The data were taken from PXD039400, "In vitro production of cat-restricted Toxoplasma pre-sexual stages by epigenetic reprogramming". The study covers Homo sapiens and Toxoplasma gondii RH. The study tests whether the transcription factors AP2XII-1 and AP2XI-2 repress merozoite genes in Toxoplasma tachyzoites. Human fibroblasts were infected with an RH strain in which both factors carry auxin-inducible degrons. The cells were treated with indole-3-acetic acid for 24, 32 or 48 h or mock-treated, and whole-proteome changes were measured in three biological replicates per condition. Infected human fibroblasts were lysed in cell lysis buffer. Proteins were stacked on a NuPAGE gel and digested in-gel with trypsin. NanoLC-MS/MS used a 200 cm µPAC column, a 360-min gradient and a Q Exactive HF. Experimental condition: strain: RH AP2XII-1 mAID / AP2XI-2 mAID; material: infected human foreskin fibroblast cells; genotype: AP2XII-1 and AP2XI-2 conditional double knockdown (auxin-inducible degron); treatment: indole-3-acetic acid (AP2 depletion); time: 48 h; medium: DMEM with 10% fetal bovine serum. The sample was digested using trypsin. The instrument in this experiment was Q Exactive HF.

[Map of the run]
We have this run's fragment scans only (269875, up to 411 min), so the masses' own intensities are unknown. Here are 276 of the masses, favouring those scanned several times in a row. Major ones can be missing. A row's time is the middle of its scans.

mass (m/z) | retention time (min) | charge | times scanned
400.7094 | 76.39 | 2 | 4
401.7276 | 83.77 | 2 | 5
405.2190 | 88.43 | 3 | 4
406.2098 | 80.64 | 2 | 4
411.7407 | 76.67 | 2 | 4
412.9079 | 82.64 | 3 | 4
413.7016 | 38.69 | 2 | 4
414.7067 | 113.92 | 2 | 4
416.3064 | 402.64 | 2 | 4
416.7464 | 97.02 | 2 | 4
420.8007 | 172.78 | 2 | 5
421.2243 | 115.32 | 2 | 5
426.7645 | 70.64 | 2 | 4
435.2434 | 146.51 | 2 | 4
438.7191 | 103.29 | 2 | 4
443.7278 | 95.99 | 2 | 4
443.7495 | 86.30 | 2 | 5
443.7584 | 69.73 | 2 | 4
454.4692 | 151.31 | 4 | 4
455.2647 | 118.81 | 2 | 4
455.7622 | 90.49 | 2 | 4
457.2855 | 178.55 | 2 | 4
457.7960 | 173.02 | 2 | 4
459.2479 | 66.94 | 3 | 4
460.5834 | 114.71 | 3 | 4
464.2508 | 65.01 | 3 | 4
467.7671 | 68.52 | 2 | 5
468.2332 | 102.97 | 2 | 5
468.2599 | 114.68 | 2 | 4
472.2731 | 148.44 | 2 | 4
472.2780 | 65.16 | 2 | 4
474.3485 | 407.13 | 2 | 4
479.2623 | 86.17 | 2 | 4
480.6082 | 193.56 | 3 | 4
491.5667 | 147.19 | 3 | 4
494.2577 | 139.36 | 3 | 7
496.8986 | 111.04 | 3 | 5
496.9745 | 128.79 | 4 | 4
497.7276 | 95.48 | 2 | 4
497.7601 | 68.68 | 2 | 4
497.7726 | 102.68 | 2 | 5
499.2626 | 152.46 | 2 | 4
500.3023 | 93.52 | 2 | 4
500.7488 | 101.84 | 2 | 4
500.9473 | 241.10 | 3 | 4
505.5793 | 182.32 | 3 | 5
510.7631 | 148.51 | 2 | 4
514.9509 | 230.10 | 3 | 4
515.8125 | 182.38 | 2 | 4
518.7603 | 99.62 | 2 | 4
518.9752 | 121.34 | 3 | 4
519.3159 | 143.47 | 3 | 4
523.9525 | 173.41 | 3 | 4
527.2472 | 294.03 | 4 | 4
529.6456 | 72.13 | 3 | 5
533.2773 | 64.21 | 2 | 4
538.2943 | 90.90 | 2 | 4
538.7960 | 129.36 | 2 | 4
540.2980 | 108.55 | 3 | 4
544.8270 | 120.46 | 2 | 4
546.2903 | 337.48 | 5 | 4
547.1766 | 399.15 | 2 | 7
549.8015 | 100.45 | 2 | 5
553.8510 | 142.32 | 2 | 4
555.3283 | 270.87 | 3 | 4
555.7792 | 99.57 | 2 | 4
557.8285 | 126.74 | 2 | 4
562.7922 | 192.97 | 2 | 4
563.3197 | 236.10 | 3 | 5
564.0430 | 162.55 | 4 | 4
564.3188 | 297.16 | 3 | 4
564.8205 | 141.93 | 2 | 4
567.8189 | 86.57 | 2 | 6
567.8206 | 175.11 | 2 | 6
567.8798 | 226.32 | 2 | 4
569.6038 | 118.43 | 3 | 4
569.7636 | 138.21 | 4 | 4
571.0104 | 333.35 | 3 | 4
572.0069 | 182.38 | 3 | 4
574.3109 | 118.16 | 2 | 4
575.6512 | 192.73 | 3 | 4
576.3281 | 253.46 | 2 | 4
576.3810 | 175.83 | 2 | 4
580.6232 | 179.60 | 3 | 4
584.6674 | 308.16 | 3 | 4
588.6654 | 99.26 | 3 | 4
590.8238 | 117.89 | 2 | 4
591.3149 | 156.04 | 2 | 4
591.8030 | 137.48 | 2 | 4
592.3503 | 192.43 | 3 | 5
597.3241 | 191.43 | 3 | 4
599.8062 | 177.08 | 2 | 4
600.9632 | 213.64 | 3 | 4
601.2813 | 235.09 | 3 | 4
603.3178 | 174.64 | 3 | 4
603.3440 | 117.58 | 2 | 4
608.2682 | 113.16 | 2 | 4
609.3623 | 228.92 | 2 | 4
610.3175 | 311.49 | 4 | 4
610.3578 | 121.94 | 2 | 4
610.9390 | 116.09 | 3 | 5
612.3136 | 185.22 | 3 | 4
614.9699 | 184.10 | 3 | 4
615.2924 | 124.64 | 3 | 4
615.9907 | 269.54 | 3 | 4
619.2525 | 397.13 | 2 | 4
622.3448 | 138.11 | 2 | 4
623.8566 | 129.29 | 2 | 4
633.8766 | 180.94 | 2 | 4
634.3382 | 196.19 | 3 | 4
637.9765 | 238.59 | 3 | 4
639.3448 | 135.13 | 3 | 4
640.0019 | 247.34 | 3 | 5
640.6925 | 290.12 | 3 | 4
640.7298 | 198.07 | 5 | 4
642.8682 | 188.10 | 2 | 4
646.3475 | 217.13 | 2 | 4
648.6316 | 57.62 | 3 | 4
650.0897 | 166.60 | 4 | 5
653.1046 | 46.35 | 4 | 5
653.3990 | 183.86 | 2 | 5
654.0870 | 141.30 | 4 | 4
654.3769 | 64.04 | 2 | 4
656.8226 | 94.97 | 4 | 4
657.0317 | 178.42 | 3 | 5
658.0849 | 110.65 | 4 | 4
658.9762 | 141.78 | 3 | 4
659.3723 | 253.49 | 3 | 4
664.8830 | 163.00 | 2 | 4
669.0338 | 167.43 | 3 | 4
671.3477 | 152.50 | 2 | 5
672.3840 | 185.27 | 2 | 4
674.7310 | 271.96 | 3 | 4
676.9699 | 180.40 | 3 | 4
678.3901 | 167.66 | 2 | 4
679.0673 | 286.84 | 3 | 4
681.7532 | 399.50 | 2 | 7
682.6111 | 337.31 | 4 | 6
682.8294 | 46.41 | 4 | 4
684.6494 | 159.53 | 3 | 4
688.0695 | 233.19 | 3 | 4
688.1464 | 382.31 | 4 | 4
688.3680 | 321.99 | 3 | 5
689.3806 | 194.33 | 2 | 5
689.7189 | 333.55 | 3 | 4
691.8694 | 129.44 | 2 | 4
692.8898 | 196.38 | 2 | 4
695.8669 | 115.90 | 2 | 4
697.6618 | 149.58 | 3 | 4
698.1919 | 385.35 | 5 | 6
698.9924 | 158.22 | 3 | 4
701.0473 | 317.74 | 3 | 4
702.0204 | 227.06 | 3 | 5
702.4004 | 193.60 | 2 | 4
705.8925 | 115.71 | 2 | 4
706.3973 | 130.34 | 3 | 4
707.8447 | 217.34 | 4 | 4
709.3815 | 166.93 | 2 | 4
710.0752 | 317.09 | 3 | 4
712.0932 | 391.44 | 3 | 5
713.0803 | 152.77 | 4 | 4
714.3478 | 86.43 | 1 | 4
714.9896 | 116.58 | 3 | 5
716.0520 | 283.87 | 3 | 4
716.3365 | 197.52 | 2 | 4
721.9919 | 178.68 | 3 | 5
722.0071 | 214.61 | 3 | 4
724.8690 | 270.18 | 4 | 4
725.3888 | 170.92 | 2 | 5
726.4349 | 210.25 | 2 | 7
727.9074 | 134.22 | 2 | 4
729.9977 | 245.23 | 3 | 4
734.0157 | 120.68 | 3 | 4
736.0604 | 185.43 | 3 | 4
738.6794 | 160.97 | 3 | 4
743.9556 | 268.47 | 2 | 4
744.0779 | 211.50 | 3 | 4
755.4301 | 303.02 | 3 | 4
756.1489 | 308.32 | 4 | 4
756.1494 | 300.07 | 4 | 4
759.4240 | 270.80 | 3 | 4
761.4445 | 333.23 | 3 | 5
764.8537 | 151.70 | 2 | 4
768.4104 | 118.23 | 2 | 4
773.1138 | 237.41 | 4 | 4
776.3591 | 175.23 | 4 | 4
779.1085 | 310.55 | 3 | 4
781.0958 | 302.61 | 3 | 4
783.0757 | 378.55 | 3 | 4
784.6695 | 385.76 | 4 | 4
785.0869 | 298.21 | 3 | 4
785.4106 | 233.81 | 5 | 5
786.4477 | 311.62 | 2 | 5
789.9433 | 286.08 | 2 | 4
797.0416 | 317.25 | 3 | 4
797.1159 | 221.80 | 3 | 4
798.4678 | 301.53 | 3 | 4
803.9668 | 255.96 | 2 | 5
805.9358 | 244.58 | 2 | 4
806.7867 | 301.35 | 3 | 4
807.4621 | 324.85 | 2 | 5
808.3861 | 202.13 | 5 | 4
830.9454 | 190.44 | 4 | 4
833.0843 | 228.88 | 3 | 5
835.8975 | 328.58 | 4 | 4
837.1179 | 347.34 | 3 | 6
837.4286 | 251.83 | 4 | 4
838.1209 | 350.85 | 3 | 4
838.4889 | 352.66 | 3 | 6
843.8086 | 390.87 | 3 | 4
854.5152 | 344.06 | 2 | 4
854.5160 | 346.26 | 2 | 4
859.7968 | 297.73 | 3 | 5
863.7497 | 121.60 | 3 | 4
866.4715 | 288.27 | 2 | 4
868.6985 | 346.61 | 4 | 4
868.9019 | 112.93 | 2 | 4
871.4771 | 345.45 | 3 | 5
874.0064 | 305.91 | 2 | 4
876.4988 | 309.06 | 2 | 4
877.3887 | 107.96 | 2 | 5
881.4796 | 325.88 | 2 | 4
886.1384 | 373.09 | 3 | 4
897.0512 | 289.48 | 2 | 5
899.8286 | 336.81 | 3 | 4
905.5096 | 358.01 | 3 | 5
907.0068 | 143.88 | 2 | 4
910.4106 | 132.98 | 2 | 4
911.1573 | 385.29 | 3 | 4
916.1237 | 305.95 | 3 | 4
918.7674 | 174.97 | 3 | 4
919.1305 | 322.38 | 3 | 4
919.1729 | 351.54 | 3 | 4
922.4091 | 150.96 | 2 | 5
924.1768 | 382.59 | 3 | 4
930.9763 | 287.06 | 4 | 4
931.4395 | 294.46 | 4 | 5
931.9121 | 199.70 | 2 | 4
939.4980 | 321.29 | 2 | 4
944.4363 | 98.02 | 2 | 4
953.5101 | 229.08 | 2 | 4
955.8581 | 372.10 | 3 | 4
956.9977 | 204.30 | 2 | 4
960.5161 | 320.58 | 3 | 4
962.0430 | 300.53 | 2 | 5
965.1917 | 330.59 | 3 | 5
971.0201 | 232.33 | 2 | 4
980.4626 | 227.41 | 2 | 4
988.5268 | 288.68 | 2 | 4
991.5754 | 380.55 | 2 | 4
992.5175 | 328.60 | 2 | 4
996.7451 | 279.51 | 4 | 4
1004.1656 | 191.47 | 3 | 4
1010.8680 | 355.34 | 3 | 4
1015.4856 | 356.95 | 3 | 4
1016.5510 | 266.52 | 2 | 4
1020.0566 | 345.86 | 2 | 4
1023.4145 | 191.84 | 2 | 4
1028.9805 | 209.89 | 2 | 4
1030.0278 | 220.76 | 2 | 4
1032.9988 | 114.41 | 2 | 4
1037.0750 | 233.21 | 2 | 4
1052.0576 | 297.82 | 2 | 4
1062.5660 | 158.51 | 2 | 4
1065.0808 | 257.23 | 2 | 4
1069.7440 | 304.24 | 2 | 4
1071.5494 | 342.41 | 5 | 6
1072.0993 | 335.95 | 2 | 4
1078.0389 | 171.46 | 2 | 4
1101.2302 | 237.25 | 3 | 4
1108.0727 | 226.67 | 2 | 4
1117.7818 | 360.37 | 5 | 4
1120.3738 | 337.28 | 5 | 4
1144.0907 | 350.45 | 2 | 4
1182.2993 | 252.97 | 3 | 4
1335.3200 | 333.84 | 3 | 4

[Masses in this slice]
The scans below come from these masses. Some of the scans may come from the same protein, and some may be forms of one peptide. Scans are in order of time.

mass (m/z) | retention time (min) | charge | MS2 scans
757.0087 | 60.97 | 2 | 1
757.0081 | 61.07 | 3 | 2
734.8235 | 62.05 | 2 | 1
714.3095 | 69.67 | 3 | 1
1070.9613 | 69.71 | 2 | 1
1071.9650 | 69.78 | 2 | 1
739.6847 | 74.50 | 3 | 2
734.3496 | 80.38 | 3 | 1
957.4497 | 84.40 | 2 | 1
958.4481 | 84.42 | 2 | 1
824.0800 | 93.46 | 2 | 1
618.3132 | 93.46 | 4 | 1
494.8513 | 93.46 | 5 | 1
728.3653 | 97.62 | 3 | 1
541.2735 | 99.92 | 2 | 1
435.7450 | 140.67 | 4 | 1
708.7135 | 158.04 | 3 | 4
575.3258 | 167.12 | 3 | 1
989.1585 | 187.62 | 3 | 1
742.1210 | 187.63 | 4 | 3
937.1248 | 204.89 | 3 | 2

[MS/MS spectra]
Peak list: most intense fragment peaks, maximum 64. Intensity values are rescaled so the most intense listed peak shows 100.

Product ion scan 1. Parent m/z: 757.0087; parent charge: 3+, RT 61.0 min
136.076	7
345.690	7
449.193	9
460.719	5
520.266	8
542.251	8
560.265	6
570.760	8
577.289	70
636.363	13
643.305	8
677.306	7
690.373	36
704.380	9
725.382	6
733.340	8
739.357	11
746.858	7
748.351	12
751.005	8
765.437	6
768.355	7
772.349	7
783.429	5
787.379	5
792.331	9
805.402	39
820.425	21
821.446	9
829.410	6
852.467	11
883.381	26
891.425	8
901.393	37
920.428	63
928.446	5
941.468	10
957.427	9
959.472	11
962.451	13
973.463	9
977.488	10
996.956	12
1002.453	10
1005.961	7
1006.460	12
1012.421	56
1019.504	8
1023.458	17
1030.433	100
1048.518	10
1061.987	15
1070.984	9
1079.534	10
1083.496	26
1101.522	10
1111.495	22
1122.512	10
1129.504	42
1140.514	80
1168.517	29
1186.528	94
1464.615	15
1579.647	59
Proposed peptide: EEEERLDEVGYDDIGGC[Carbamidomethyl]RK
Reliability: 99%
Could also be: n/a
Annotated peaks: Imm-Y at 136.08, y6 2+ at 345.69, y8 2+ at 460.72, y4 at 520.27, y9 2+ at 542.25, y5-NH3 at 560.27, y10 2+ at 570.76, y5 at 577.29, y6 at 690.37, precursor-H2O 3+ at 751.01, b6-H2O at 768.36, y7 at 805.40, b7-H2O at 883.38, b7 at 901.39, y8 at 920.43, y17-H2O 2+ at 996.96, y17 2+ at 1005.96, y17 2+ iso1 at 1006.46, b8-H2O at 1012.42, b8 at 1030.43, y9 at 1083.50, b9-H2O at 1111.50, y10-H2O at 1122.51, b9 at 1129.50, y10 at 1140.51, b10-H2O at 1168.52, b10 at 1186.53, b12 at 1464.62, b13 at 1579.65

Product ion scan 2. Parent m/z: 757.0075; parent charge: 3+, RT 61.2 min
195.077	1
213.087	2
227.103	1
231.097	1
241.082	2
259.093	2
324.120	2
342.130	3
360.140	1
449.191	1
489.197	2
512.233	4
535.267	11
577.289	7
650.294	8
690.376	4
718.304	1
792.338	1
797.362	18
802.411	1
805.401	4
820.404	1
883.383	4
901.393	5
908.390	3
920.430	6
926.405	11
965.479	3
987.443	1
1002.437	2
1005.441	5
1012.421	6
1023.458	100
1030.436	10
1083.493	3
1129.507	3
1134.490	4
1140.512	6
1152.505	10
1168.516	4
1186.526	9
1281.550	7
The same precursor as scan 1 and at about the same time. The peaks in common include scan 1's b9, b10, y5, y6, y7, y8, y9 and y10.
Proposed peptide: EEEERLDEVGYDDIGGC[Carbamidomethyl]RK
Reliability: 99%
Could also be: n/a
Annotated peaks: a2 at 231.10, b2-H2O at 241.08, b2 at 259.09, a3 at 360.14, y5 at 577.29, y6 at 690.38, y7 at 805.40, b7-H2O at 883.38, b7 at 901.39, y8 at 920.43, a8 at 1002.44, b8-H2O at 1012.42, b8 at 1030.44, y9 at 1083.49, b9 at 1129.51, y10 at 1140.51, b10-H2O at 1168.52, b10 at 1186.53

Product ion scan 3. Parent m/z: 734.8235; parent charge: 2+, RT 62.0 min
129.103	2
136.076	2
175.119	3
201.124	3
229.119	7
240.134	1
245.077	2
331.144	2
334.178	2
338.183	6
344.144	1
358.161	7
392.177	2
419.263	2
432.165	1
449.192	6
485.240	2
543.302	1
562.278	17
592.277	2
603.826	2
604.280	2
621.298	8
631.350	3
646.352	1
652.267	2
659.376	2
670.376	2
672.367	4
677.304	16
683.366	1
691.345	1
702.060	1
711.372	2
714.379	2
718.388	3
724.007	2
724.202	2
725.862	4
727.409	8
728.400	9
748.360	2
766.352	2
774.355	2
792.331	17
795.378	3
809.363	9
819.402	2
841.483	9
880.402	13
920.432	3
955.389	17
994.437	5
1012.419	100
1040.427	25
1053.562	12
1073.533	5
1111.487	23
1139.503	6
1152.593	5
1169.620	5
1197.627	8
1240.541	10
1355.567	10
Proposed peptide: LDEVGYDDIGGC[Carbamidomethyl]R
Reliability: 99%
Could also be: n/a
Annotated peaks: Imm-Y at 136.08, y1 at 175.12, a2 at 201.12, b2 at 229.12, DE internal at 245.08, DEV internal at 344.14, b3 at 358.16, y3 at 392.18, y4-NH3 at 432.17, y4 at 449.19, y5 at 562.28, b6 at 677.30, b7 at 792.33, y8 at 955.39, y9 at 1012.42, y10 at 1111.49, y11 at 1240.54, y12 at 1355.57

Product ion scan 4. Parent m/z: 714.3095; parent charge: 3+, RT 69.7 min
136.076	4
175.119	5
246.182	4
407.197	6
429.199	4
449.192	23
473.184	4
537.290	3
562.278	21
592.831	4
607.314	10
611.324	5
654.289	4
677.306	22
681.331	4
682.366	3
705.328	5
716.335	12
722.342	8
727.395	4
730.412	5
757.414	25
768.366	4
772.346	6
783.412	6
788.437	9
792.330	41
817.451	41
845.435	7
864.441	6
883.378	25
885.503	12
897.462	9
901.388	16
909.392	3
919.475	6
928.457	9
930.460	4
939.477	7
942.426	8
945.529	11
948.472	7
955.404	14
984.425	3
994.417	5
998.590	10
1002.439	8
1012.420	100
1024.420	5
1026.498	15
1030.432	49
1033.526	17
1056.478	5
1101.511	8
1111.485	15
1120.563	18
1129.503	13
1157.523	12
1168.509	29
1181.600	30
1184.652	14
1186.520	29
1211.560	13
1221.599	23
Relative to scan 2, this peptide measures about 128.09 Da lighter. The peaks in common include that scan's b7, b8, b9 and b10. Shifted by that mass: that scan's y5 to 449.19 (y4 here), y6 to 562.28 (y5 here), y7 to 677.31 (y6 here), y8 to 792.33 (y7 here), y9 to 955.40 (y8 here).
Proposed peptide: EEEERLDEVGYDDIGGC[Carbamidomethyl]R
Reliability: 99%
Could also be: n/a
Annotated peaks: Imm-Y at 136.08, y1 at 175.12, y4 at 449.19, y5 at 562.28, y6 at 677.31, y7 at 792.33, b7-H2O at 883.38, b7 at 901.39, y8 at 955.40, y9-H2O at 994.42, a8 at 1002.44, y9 at 1012.42, b8 at 1030.43, a9 at 1101.51, y10 at 1111.49, b9 at 1129.50, b10-H2O at 1168.51, b10 at 1186.52

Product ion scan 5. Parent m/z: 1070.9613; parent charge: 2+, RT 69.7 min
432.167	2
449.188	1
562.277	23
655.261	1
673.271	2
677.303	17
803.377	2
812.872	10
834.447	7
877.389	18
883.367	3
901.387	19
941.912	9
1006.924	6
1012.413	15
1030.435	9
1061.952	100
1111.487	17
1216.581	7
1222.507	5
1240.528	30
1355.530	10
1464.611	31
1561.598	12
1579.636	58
Same neutral mass as scan 4, in a different charge state and at about the same time. Recurring here: scan 4's b7, b8, y4, y5, y6, y9 and y10.
Proposed peptide: EEEERLDEVGYDDIGGC[Carbamidomethyl]R
Reliability: 99%
Could also be: n/a
Annotated peaks: y4-NH3 at 432.17, y4 at 449.19, y5 at 562.28, b5-H2O at 655.26, b5 at 673.27, y6 at 677.30, y14 2+ at 812.87, y15 2+ at 877.39, b7-H2O at 883.37, b7 at 901.39, y16 2+ at 941.91, y9 at 1012.41, b8 at 1030.44, precursor-H2O 2+ at 1061.95, y10 at 1111.49, y11-H2O at 1222.51, y11 at 1240.53, y12 at 1355.53, b12 at 1464.61, b13 at 1579.64

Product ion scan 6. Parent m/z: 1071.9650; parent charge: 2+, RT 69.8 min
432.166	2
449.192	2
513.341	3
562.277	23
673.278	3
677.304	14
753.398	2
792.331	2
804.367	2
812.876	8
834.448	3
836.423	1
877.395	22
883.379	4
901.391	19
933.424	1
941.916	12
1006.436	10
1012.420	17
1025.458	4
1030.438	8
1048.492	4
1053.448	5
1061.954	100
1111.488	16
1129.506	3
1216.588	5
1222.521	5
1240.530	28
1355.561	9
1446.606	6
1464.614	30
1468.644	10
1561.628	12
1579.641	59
Proposed peptide: EEEERLDEVGYDDIGGC[Carbamidomethyl]R selected as M+2
Reliability: 99%
Could also be: n/a
Annotated peaks: y4-NH3 at 432.17, y4 at 449.19, y5 at 562.28, b5 at 673.28, y6 at 677.30, y7 at 792.33, y14-NH3 2+ at 804.37, y14 2+ at 812.88, y15 2+ at 877.40, b7-H2O at 883.38, b7 at 901.39, y16 2+ at 941.92, y17 2+ at 1006.44, y9 at 1012.42, b8 at 1030.44, precursor-H2O 2+ at 1061.95, y10 at 1111.49, b9 at 1129.51, y11-H2O at 1222.52, y11 at 1240.53, y12 at 1355.56, b12-H2O at 1446.61, b12 at 1464.61, y13 at 1468.64, b13-H2O at 1561.63, b13 at 1579.64

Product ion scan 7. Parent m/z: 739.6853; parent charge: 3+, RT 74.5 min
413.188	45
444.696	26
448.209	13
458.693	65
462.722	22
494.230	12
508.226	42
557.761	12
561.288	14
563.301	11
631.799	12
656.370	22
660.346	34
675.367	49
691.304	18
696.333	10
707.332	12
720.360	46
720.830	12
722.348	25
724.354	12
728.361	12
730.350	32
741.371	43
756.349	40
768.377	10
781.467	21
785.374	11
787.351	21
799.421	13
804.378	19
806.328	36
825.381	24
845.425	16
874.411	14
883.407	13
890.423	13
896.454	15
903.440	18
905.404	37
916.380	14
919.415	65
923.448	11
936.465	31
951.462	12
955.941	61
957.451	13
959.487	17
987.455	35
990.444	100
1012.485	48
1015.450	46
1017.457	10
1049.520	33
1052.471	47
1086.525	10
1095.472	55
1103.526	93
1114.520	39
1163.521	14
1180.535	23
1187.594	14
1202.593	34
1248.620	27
Proposed peptide: M[Oxidation]RHDTVC[Carbamidomethyl]VVLADQDLDEGK
Reliability: 99%
Could also be: n/a
Annotated peaks: y4 at 448.21, b7 2+ at 458.69, b8 2+ at 508.23, b9 2+ at 557.76, y5 at 561.29, b12 2+ at 707.33, y13-H2O 2+ at 722.35, b6 at 756.35, y7-NH3 at 787.35, y7 at 804.38, b7 at 916.38, y8 at 919.42, y17 2+ at 957.45, a8 at 987.46, y9 at 990.44, b8 at 1015.45, a9 at 1086.53, y10 at 1103.53, b9 at 1114.52, y11 at 1202.59

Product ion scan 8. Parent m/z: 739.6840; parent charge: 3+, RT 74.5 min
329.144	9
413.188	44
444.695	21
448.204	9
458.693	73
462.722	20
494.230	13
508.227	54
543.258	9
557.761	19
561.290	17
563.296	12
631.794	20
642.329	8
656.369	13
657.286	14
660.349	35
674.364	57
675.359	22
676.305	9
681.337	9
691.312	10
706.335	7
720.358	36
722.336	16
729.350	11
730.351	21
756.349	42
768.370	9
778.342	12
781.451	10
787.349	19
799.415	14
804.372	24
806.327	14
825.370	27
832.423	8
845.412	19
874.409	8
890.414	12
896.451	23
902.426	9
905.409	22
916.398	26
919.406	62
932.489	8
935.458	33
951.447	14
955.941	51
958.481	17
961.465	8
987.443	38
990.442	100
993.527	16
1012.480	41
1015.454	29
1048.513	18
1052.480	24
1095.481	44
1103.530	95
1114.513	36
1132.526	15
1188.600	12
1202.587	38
The same precursor as scan 7 and at about the same time. Shared peaks include scan 7's b9 2+, y4, y5, y7, y8, y9, y10 and y11.
Proposed peptide: M[Oxidation]RHDTVC[Carbamidomethyl]VVLADQDLDEGK
Reliability: 99%
Could also be: n/a
Annotated peaks: b5 2+ at 329.14, y4 at 448.20, b7 2+ at 458.69, b8 2+ at 508.23, y10-H2O 2+ at 543.26, b9 2+ at 557.76, y5 at 561.29, y12-H2O 2+ at 642.33, b5 at 657.29, y6 at 676.31, y13-H2O 2+ at 722.34, b6 at 756.35, y7-NH3 at 787.35, y7 at 804.37, y8 at 919.41, b8-CH4SO at 951.45, y9 at 990.44, b8 at 1015.45, y10 at 1103.53, b9 at 1114.51, y11 at 1202.59

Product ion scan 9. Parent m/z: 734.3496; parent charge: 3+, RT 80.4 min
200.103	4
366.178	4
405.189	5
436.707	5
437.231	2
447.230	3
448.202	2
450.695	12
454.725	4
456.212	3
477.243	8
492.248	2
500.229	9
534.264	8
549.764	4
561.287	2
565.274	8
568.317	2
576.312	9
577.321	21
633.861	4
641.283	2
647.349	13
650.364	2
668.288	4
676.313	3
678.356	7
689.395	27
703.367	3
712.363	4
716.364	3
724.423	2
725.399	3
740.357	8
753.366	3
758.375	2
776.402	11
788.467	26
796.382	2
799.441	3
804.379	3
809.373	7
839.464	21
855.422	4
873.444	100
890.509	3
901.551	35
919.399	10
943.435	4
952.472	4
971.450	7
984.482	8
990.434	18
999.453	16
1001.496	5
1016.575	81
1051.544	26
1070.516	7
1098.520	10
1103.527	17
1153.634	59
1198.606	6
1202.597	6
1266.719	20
Against scan 8, this peptide measures about 16.00 Da lighter. Shared peaks include scan 8's y4, y5, y6, y7, y8, y9, y10 and y11. Moved by the same mass, divided by the ion's charge: scan 8's b5 to 641.28, b6 to 740.36, b7 2+ to 450.70, b8 to 999.45, b8 2+ to 500.23.
Proposed peptide: MRHDTVC[Carbamidomethyl]VVLADQDLDEGK
Reliability: 99%
Could also be: n/a
Annotated peaks: y4 at 448.20, b7 2+ at 450.70, b8 2+ at 500.23, b9 2+ at 549.76, y5 at 561.29, b5 at 641.28, y6 at 676.31, b6 at 740.36, y7 at 804.38, y8 at 919.40, a8 at 971.45, y9 at 990.43, b8 at 999.45, b9 at 1098.52, y10 at 1103.53, y11 at 1202.60
Probable co-eluting peptide: VGVKPVGSDPDFQPELSGAGSR (3+), giving y5 at 447.23, y6 at 534.26, y7 at 647.35, b9 at 839.46, y9 at 873.44, y10 at 1001.50, b11 at 1051.54, b12 at 1198.61

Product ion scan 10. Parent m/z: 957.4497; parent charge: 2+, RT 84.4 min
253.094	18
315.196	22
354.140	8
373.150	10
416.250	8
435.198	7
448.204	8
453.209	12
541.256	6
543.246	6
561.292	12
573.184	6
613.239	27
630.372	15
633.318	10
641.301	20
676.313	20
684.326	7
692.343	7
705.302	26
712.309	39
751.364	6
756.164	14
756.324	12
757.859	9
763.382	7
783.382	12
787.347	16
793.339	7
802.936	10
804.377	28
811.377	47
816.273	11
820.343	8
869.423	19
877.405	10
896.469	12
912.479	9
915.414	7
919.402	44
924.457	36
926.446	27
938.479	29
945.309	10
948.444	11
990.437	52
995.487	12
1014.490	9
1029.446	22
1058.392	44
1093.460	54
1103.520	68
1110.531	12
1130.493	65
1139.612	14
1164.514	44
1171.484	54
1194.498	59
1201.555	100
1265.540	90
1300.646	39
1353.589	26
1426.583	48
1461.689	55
Compared with scan 9, the neutral mass is about 287.14 Da lighter. Shared peaks include scan 9's y4, y5, y6, y7, y8, y9 and y10. Moved by the same mass: scan 9's b5 to 354.14 (b3 here), b6 to 453.21 (b4 here), b8 to 712.31 (b6 here), b9 to 811.38 (b7 here).
Proposed peptide: HDTVC[Carbamidomethyl]VVLADQDLDEGK
Reliability: 99%
Could also be: n/a
Annotated peaks: b2 at 253.09, b3 at 354.14, b4-H2O at 435.20, y4 at 448.20, b4 at 453.21, y5 at 561.29, b5 at 613.24, y6 at 676.31, b6 at 712.31, a7 at 783.38, y7-NH3 at 787.35, y7 at 804.38, b7 at 811.38, a8 at 896.47, y8 at 919.40, b8 at 924.46, precursor-H2O 2+ at 948.44, y9 at 990.44, b9 at 995.49, y10 at 1103.52, b10 at 1110.53, y13 at 1461.69

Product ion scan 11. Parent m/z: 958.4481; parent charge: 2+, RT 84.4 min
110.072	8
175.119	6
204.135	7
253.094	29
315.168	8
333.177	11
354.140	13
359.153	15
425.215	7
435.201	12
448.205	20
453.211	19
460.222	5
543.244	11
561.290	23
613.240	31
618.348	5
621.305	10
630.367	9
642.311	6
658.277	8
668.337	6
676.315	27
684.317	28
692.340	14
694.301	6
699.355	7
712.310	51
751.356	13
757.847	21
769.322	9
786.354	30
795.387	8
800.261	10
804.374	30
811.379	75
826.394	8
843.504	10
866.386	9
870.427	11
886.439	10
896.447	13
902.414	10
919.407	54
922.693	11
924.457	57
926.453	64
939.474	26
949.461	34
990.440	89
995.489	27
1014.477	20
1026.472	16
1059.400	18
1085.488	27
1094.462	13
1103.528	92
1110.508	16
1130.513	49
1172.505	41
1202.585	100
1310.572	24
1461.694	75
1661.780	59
Proposed peptide: HDTVC[Carbamidomethyl]VVLADQDLDEGK selected as M+2
Reliability: 90%
Could also be: n/a
Annotated peaks: Imm-H at 110.07, y2 at 204.14, b2 at 253.09, y3-H2O at 315.17, y3 at 333.18, b3 at 354.14, a4 at 425.22, b4-H2O at 435.20, y4 at 448.21, b4 at 453.21, TVC[Carbamidomethyl]V internal at 460.22, y5 at 561.29, b5 at 613.24, y6 at 676.32, a6 at 684.32, b6-H2O at 694.30, b6 at 712.31, y7-H2O at 786.35, y7 at 804.37, b7 at 811.38, y8 at 919.41, b8 at 924.46, y9 at 990.44, b9 at 995.49, y10 at 1103.53, y11 at 1202.59, y13 at 1461.69

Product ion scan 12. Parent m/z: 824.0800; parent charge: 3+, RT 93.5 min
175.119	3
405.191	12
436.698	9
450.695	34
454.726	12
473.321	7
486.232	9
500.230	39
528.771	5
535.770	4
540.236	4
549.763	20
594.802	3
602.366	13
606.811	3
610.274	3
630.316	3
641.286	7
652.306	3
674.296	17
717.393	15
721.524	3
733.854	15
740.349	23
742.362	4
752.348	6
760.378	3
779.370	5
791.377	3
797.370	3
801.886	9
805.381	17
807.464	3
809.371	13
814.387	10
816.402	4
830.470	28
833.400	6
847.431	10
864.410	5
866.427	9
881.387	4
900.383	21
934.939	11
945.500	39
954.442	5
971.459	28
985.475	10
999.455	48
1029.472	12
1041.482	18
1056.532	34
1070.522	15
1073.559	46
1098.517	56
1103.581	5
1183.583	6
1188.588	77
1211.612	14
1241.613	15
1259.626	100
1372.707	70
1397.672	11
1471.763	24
Relative to scan 9, the neutral mass is about 269.19 Da heavier. Recurring here: scan 9's b5, b6, b7 2+, b8, b8 2+, b9 and b9 2+. Moved by the same mass: that scan's y4 to 717.39 (y6 here), y5 to 830.47 (y7 here), y6 to 945.50 (y8 here), y7 to 1073.56 (y9 here), y8 to 1188.59 (y10 here).
Proposed peptide: MRHDTVC[Carbamidomethyl]VVLADQDLDEGKIR
Reliability: 99%
Could also be: n/a
Annotated peaks: y1 at 175.12, b7 2+ at 450.70, y4 at 473.32, b8 2+ at 500.23, y9-NH3 2+ at 528.77, b4 at 540.24, b9 2+ at 549.76, y10 2+ at 594.80, y5 at 602.37, y11 2+ at 630.32, b5 at 641.29, y6 at 717.39, b6 at 740.35, y7 at 830.47, b7 at 900.38, b16 2+ at 934.94, y8 at 945.50, a8 at 971.46, b8 at 999.46, y9-NH3 at 1056.53, a9 at 1070.52, y9 at 1073.56, b9 at 1098.52, y10 at 1188.59, b10 at 1211.61, y11-H2O at 1241.61, y11 at 1259.63, y12 at 1372.71, b12 at 1397.67, y13 at 1471.76

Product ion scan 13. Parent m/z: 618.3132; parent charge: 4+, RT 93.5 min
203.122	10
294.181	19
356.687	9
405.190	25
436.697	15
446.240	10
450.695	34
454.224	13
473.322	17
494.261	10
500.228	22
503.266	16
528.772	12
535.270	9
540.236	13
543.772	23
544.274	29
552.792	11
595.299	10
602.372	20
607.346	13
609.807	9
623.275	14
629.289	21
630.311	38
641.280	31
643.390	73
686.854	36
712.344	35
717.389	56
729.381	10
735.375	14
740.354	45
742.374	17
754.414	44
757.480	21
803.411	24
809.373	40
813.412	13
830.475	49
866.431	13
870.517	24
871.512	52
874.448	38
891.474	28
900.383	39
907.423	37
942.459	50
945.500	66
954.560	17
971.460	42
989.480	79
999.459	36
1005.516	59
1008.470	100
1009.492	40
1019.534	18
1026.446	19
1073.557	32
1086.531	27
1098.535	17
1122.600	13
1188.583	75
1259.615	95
The same neutral mass as scan 12, in a different charge state and at about the same time. Shared peaks include scan 12's y5, y6, y7, y8, y9, y10, y11 and y11 2+.
Proposed peptide: MRHDTVC[Carbamidomethyl]VVLADQDLDEGKIR
Reliability: 99%
Could also be: n/a
Annotated peaks: b7 2+ at 450.70, y4 at 473.32, b8 2+ at 500.23, y9-NH3 2+ at 528.77, b4 at 540.24, y5 at 602.37, b5-H2O at 623.28, y11 2+ at 630.31, b5 at 641.28, y12 2+ at 686.85, y6 at 717.39, b6 at 740.35, y7 at 830.48, b7 at 900.38, y8 at 945.50, a8 at 971.46, b8 at 999.46, y9 at 1073.56, b9 at 1098.54, y10 at 1188.58, y11 at 1259.62
Probable co-eluting peptide: MVNHFIAEFK (2+), giving y2 at 294.18, y4 at 494.26, y5 at 607.35, b5 at 629.29, b6 at 742.37, y6 at 754.41, b7 at 813.41, y7 at 891.47, y8 at 1005.52

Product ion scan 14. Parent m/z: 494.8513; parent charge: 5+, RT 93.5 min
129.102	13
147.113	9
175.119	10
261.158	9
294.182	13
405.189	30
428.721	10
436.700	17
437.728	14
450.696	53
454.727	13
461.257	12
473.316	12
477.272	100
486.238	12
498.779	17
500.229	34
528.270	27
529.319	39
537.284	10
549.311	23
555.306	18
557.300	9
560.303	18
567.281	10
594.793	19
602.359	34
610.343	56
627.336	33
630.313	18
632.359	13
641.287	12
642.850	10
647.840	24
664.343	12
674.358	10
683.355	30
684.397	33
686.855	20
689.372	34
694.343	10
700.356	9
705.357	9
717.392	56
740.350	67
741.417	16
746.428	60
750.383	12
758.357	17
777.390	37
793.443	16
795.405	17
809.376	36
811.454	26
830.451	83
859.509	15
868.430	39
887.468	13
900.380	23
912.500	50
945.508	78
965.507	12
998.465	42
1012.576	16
Same neutral mass as scan 12, in a different charge state and at about the same time. The peaks in common include that scan's b8 2+, y1, y4, y5, y6, y8, y10 2+ and y11 2+.
Proposed peptide: MRHDTVC[Carbamidomethyl]VVLADQDLDEGKIR
Reliability: 99%
Could also be: n/a
Annotated peaks: y1 at 175.12, b7 2+ at 450.70, y4 at 473.32, b8 2+ at 500.23, y9-H2O 2+ at 528.27, y9 2+ at 537.28, y10 2+ at 594.79, y5 at 602.36, y11 2+ at 630.31, b5 at 641.29, y12 2+ at 686.86, y6-NH3 at 700.36, y6 at 717.39, b6 at 740.35, b15-H2O 2+ at 868.43, b7 at 900.38, y8 at 945.51

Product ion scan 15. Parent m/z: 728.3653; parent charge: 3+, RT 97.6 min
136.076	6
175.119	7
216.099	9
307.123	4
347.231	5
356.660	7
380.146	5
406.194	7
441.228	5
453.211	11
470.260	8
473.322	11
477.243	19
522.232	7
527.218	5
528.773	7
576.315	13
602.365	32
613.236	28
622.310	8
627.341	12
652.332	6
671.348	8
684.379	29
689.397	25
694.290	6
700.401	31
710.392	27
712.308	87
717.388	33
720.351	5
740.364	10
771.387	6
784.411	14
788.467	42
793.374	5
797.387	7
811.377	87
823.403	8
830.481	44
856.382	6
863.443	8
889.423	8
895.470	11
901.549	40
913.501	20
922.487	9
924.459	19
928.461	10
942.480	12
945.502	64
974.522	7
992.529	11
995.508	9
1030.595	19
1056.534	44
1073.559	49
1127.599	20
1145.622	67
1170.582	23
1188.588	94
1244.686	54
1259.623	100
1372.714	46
Compared with scan 10, this peptide measures about 269.19 Da heavier. Recurring here: that scan's b4, b5, b6, b7, b8 and b9. Shifted by that mass: scan 10's y4 to 717.39 (y6 here), y5 to 830.48 (y7 here), y6 to 945.50 (y8 here), y7 to 1073.56 (y9 here), y8 to 1188.59 (y10 here).
Proposed peptide: HDTVC[Carbamidomethyl]VVLADQDLDEGKIR
Reliability: 99%
Could also be: n/a
Annotated peaks: y1 at 175.12, b5 2+ at 307.12, b6 2+ at 356.66, b7 2+ at 406.19, b4 at 453.21, y4 at 473.32, y9-NH3 2+ at 528.77, y5 at 602.37, b5 at 613.24, b6-H2O at 694.29, b6 at 712.31, y6 at 717.39, b7-H2O at 793.37, b7 at 811.38, y7 at 830.48, b8 at 924.46, y8-NH3 at 928.46, y8 at 945.50, b9 at 995.51, y9-NH3 at 1056.53, y9 at 1073.56, y10-H2O at 1170.58, y10 at 1188.59, y11 at 1259.62, y12 at 1372.71

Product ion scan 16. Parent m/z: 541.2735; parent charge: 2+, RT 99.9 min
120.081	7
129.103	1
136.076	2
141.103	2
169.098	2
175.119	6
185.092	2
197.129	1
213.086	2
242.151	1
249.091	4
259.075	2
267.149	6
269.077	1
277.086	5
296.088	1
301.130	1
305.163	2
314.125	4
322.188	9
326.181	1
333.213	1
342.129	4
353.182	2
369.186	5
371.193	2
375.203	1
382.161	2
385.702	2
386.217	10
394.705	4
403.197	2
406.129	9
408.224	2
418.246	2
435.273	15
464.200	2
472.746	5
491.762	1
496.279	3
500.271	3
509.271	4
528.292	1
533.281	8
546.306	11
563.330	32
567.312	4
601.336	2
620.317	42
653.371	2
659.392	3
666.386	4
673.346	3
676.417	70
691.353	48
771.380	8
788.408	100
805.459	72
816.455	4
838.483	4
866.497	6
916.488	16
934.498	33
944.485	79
Proposed peptide: M[Oxidation]EELQIFR
Reliability: 99%
Could also be: n/a
Annotated peaks: Imm-F at 120.08, y1 at 175.12, b2-CH4SO at 213.09, LQ internal at 242.15, a2 at 249.09, b2-H2O at 259.08, b2 at 277.09, y2-NH3 at 305.16, y2 at 322.19, b3-CH4SO at 342.13, ELQ-H2O internal at 353.18, ELQ internal at 371.19, b3 at 406.13, y3-NH3 at 418.25, y3 at 435.27, precursor-CH4SO 2+ at 509.27, y4-NH3 at 546.31, y4 at 563.33, y5-NH3 at 659.39, y5 at 676.42, y6 at 805.46, y7-H2O at 916.49, y7 at 934.50
Probable co-eluting peptide: FFPASFPNR (2+), giving y3 at 386.22, y4 at 533.28, y5 at 620.32, y6 at 691.35, y7 at 788.41

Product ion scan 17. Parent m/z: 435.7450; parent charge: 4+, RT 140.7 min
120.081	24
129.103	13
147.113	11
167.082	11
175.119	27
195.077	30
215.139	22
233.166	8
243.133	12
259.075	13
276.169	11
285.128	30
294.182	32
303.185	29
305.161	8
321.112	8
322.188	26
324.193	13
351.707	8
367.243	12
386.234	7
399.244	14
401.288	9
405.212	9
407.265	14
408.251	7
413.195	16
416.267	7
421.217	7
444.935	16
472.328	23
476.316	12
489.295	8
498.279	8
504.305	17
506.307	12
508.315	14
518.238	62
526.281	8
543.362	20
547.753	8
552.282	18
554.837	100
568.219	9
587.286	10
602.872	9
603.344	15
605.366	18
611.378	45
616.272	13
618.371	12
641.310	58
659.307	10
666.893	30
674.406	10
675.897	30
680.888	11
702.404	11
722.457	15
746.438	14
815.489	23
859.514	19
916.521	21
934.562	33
Proposed peptide: EM[Oxidation]IELPLRHPTLFK
Reliability: 99%
Could also be: n/a
Annotated peaks: Imm-F at 120.08, y1-H2O at 129.10, y1 at 147.11, b2-H2O at 259.08, y2-H2O at 276.17, y2 at 294.18, y5 2+ at 303.19, PLR internal at 367.24, y3 at 407.27, PLRH internal at 504.31, y8 2+ at 506.31, y4 at 508.32, y9 2+ at 554.84, y10-NH3 2+ at 602.87, y5 at 605.37, y10 2+ at 611.38, y11-H2O 2+ at 666.89, y11 2+ at 675.90, PLRHPT internal at 702.40

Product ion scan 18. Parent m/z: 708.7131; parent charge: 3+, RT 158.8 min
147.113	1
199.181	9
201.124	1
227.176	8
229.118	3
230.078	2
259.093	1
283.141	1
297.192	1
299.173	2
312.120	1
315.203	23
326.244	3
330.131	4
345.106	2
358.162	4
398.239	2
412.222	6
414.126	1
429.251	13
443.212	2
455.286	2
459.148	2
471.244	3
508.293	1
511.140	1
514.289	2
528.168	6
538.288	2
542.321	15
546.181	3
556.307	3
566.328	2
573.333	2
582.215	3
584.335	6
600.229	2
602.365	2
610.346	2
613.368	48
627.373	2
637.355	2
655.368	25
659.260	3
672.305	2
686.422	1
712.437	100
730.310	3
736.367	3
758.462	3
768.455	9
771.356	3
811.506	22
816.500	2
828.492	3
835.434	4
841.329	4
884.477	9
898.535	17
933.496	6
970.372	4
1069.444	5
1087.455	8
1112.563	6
Proposed peptide: LIVEEAINDDNSVVALNPAK
Reliability: 99%
Could also be: n/a
Annotated peaks: y1 at 147.11, a2 at 199.18, y2-NH3 at 201.12, b2 at 227.18, VE internal at 229.12, ND internal at 230.08, EE internal at 259.09, NPA internal at 283.14, y3-H2O at 297.19, AIN internal at 299.17, EEA-H2O internal at 312.12, y3 at 315.20, b3 at 326.24, EEA internal at 330.13, NDD internal at 345.11, VEE internal at 358.16, VALN internal at 398.24, y4-NH3 at 412.22, y4 at 429.25, EEAI internal at 443.21, b4 at 455.29, NDDN internal at 459.15, IVEE internal at 471.24, b5-H2O at 566.33, b5 at 584.34, y6 at 613.37, a6 at 627.37, b6-H2O at 637.36, b6 at 655.37, y7 at 712.44, b7 at 768.46, y8 at 811.51, y16 2+ at 835.43, y9 at 898.54, b10 at 1112.56

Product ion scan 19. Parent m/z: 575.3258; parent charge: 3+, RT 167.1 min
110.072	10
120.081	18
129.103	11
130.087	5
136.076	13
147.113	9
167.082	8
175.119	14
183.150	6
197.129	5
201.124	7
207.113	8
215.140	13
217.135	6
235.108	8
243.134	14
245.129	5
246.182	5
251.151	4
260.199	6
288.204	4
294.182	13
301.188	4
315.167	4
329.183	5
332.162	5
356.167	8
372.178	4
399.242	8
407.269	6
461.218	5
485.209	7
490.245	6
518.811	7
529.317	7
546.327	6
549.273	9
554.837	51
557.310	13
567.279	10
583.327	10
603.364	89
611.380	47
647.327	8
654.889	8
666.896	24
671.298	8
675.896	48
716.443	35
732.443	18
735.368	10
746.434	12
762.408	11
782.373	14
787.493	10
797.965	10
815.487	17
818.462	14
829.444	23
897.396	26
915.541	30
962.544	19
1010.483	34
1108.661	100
Relative to scan 17, this peptide measures about 16.00 Da lighter. The peaks in common include that scan's y1, y2, y3, y9 2+, y10 2+ and y11 2+.
Proposed peptide: EMIELPLRHPTLFK
Reliability: 99%
Could also be: n/a
Annotated peaks: Imm-H at 110.07, Imm-F at 120.08, y1-H2O at 129.10, y1-NH3 at 130.09, y1 at 147.11, y2 at 294.18, b3-H2O at 356.17, y3 at 407.27, b4-H2O at 485.21, y9-NH3 2+ at 546.33, y9 2+ at 554.84, y10 2+ at 611.38, y11-H2O 2+ at 666.90, y11 2+ at 675.90, y12 2+ at 732.44, y13 2+ at 797.97, y9 at 1108.66

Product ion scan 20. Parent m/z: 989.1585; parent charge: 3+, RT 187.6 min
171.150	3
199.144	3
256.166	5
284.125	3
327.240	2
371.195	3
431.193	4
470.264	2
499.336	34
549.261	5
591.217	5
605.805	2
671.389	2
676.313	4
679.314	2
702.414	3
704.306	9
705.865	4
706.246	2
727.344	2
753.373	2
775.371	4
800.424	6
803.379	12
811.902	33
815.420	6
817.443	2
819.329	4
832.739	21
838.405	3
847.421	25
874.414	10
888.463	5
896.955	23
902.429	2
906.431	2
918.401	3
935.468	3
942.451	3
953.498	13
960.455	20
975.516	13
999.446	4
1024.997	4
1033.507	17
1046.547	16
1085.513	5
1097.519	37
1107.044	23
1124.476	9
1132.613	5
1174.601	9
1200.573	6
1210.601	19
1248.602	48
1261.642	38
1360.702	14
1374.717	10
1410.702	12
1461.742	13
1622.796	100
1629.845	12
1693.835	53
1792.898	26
Proposed peptide: VVGVDPGEFC[Carbamidomethyl]IVAPDTVIHC[Carbamidomethyl]EGDPVKR
Reliability: 99%
Could also be: n/a
Annotated peaks: a2 at 171.15, b2 at 199.14, b3 at 256.17, PGE internal at 284.13, VGVD internal at 371.20, PGEF internal at 431.19, b5 at 470.26, y4 at 499.34, y9 2+ at 549.26, y10 2+ at 605.81, y6 at 671.39, PGEFC[Carbamidomethyl]I internal at 704.31, y12 2+ at 705.87, b8 at 753.37, y7 at 800.42, y14-NH3 2+ at 803.38, y14 2+ at 811.90, y15-H2O 2+ at 838.41, y15 2+ at 847.42, y16 2+ at 896.96, y8-H2O at 942.45, y17 2+ at 953.50, y8 at 960.46, y18-NH3 2+ at 1025.00, y18 2+ at 1033.51, y9 at 1097.52, y19 2+ at 1107.04, y10 at 1210.60, y22 2+ at 1248.60, y12 at 1410.70, y14 at 1622.80, y15 at 1693.84, y16 at 1792.90

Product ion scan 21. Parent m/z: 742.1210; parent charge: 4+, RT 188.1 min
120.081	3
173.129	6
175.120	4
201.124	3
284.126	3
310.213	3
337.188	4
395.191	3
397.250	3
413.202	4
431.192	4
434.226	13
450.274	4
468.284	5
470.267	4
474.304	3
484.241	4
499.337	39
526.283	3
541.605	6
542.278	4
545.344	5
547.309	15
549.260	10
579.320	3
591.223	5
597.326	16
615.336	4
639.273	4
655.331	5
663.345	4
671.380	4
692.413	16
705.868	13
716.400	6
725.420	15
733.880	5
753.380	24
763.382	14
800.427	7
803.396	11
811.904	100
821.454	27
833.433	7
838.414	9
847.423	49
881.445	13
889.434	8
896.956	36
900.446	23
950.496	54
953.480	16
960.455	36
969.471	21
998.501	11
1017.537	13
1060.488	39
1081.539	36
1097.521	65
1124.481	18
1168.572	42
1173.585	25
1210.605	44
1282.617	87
The same neutral mass as scan 20, in a different charge state. Shared peaks include that scan's y8, y9, y9 2+, y10, y12 2+, y14 2+, y15 2+ and y16 2+.
Proposed peptide: VVGVDPGEFC[Carbamidomethyl]IVAPDTVIHC[Carbamidomethyl]EGDPVKR
Reliability: 99%
Could also be: n/a
Annotated peaks: Imm-F at 120.08, TV-CO internal at 173.13, y1 at 175.12, TV internal at 201.12, PGE internal at 284.13, PDTV internal at 413.20, PGEF internal at 431.19, b5 at 470.27, y4 at 499.34, y14 3+ at 541.61, y9 2+ at 549.26, PGEFC[Carbamidomethyl] internal at 591.22, y5-NH3 at 597.33, y11 2+ at 655.33, PDTVIH internal at 663.35, y6 at 671.38, y12 2+ at 705.87, b8 at 753.38, y13 2+ at 763.38, y7 at 800.43, y14-NH3 2+ at 803.40, y14 2+ at 811.90, y15-H2O 2+ at 838.41, y15 2+ at 847.42, y16 2+ at 896.96, b9 at 900.45, y8 at 960.46, b10 at 1060.49, y9 at 1097.52, y10 at 1210.61, b24 2+ at 1282.62

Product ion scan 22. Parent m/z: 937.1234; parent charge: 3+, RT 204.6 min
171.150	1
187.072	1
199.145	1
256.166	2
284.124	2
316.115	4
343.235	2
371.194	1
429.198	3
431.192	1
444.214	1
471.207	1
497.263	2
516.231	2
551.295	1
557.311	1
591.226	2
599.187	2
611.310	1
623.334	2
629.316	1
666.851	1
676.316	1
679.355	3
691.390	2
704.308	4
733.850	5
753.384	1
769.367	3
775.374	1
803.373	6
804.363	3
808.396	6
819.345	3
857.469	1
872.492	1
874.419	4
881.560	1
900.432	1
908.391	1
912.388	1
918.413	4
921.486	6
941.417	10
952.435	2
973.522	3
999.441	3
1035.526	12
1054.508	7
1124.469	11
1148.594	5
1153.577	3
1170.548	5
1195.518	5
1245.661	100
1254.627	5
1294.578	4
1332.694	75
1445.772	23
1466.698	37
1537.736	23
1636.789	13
Against scan 20, this peptide measures about 156.11 Da lighter. Recurring here: scan 20's b2, b3 and b8. Shifted by that mass, divided by the ion's charge: scan 20's y4 to 343.24 (y3 here), y8 to 804.36 (y7 here), y9 to 941.42 (y8 here), y9 2+ to 471.21 (y8 2+ here), y10 to 1054.51 (y9 here).
Proposed peptide: VVGVDPGEFC[Carbamidomethyl]IVAPDTVIHC[Carbamidomethyl]EGDPVK
Reliability: 99%
Could also be: n/a
Annotated peaks: a2 at 171.15, b2 at 199.15, b3 at 256.17, PGE internal at 284.12, y3 at 343.24, VGVD internal at 371.19, PGEF internal at 431.19, y8 2+ at 471.21, y5-H2O at 497.26, PGEFC[Carbamidomethyl] internal at 591.23, y12-H2O 2+ at 676.32, PGEFC[Carbamidomethyl]I internal at 704.31, y13 2+ at 733.85, b8 at 753.38, y14 2+ at 769.37, y7 at 804.36, b9 at 900.43, y8 at 941.42, y9 at 1054.51, y10 at 1153.58, y21 2+ at 1170.55, y11 at 1254.63, y13 at 1466.70, y14 at 1537.74, y15 at 1636.79
Probable co-eluting peptide: GEELLSPLNLEQAAYAR (2+), giving b2 at 187.07, b3 at 316.12, b4 at 429.20, y5 at 551.30, b6 at 629.32, y6 at 679.36, y7 at 808.40, y8 at 921.49, y9 at 1035.53, y11 at 1245.66, y12 at 1332.69, y13 at 1445.77

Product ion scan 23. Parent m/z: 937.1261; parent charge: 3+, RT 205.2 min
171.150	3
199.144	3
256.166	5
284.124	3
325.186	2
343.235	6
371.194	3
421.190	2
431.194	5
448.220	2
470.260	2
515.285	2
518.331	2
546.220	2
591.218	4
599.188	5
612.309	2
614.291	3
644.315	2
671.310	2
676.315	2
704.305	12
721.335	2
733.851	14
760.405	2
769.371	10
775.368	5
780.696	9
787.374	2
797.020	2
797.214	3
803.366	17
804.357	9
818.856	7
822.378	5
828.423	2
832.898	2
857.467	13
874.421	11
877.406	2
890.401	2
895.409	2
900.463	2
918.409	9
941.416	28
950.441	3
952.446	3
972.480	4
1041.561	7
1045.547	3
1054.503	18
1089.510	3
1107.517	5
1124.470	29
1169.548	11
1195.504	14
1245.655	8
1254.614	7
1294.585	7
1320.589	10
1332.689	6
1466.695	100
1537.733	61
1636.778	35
Same precursor as scan 22. Shared peaks include scan 22's y7, y8, y9, y11, y13, y13 2+, y14 and y14 2+.
Proposed peptide: VVGVDPGEFC[Carbamidomethyl]IVAPDTVIHC[Carbamidomethyl]EGDPVK
Reliability: 99%
Could also be: n/a
Annotated peaks: a2 at 171.15, b2 at 199.14, b3 at 256.17, PGE internal at 284.12, y3 at 343.24, VGVD internal at 371.19, FC[Carbamidomethyl]I internal at 421.19, PGEF internal at 431.19, b5 at 470.26, y5 at 515.29, y12-H2O 2+ at 676.32, PGEFC[Carbamidomethyl]I internal at 704.31, y13 2+ at 733.85, y14 2+ at 769.37, y7 at 804.36, y8 at 941.42, y9 at 1054.50, y11 at 1254.61, y13 at 1466.70, y14 at 1537.73

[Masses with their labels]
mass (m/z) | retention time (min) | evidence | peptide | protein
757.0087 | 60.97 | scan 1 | EEEERLDEVGYDDIGGC[Carbamidomethyl]RK | Cell division protein CDC48CY (B9PFU8)
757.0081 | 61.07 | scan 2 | EEEERLDEVGYDDIGGC[Carbamidomethyl]RK | Cell division protein CDC48CY (B9PFU8)
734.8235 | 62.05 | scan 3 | LDEVGYDDIGGC[Carbamidomethyl]R | Cell division protein CDC48CY (B9PFU8)
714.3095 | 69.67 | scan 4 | EEEERLDEVGYDDIGGC[Carbamidomethyl]R | Cell division protein CDC48CY (B9PFU8)
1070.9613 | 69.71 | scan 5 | EEEERLDEVGYDDIGGC[Carbamidomethyl]R | Cell division protein CDC48CY (B9PFU8)
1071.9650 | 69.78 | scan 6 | EEEERLDEVGYDDIGGC[Carbamidomethyl]R selected as M+2 | Cell division protein CDC48CY (B9PFU8)
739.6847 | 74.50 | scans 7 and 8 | M[Oxidation]RHDTVC[Carbamidomethyl]VVLADQDLDEGK | Cell division protein CDC48CY (B9PFU8)
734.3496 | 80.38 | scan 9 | MRHDTVC[Carbamidomethyl]VVLADQDLDEGK | Cell division protein CDC48CY (B9PFU8)
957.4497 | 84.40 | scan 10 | HDTVC[Carbamidomethyl]VVLADQDLDEGK | Cell division protein CDC48CY (B9PFU8)
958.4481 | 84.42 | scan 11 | HDTVC[Carbamidomethyl]VVLADQDLDEGK selected as M+2 | Cell division protein CDC48CY (B9PFU8)
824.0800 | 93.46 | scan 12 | MRHDTVC[Carbamidomethyl]VVLADQDLDEGKIR | Cell division protein CDC48CY (B9PFU8)
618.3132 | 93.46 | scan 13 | MRHDTVC[Carbamidomethyl]VVLADQDLDEGKIR | Cell division protein CDC48CY (B9PFU8)
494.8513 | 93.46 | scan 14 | MRHDTVC[Carbamidomethyl]VVLADQDLDEGKIR | Cell division protein CDC48CY (B9PFU8)
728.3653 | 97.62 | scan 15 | HDTVC[Carbamidomethyl]VVLADQDLDEGKIR | Cell division protein CDC48CY (B9PFU8)
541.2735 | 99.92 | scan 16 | M[Oxidation]EELQIFR | Cell division protein CDC48CY (B9PFU8)
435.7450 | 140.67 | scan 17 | EM[Oxidation]IELPLRHPTLFK | Cell division protein CDC48CY (B9PFU8)
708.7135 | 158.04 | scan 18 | LIVEEAINDDNSVVALNPAK | Cell division protein CDC48CY (B9PFU8)
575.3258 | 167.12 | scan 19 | EMIELPLRHPTLFK | Cell division protein CDC48CY (B9PFU8)
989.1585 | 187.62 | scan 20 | VVGVDPGEFC[Carbamidomethyl]IVAPDTVIHC[Carbamidomethyl]EGDPVKR | Cell division protein CDC48CY (B9PFU8)
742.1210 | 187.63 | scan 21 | VVGVDPGEFC[Carbamidomethyl]IVAPDTVIHC[Carbamidomethyl]EGDPVKR | Cell division protein CDC48CY (B9PFU8)
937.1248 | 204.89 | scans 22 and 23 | VVGVDPGEFC[Carbamidomethyl]IVAPDTVIHC[Carbamidomethyl]EGDPVK | Cell division protein CDC48CY (B9PFU8)

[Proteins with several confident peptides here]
- Scans 1, 2, 3, 4, 5, 6, 7, 8, 9, 10, 11, 12, 13, 14, 15, 16, 17, 18, 19, 20, 21, 22 and 23: 12 peptides of Cell division protein CDC48CY (TGVEG_273090, B9PFU8, Toxoplasma gondii). These scans cover residues 28-55, 65-85, 172-217 and 224-237 of its 811 residues.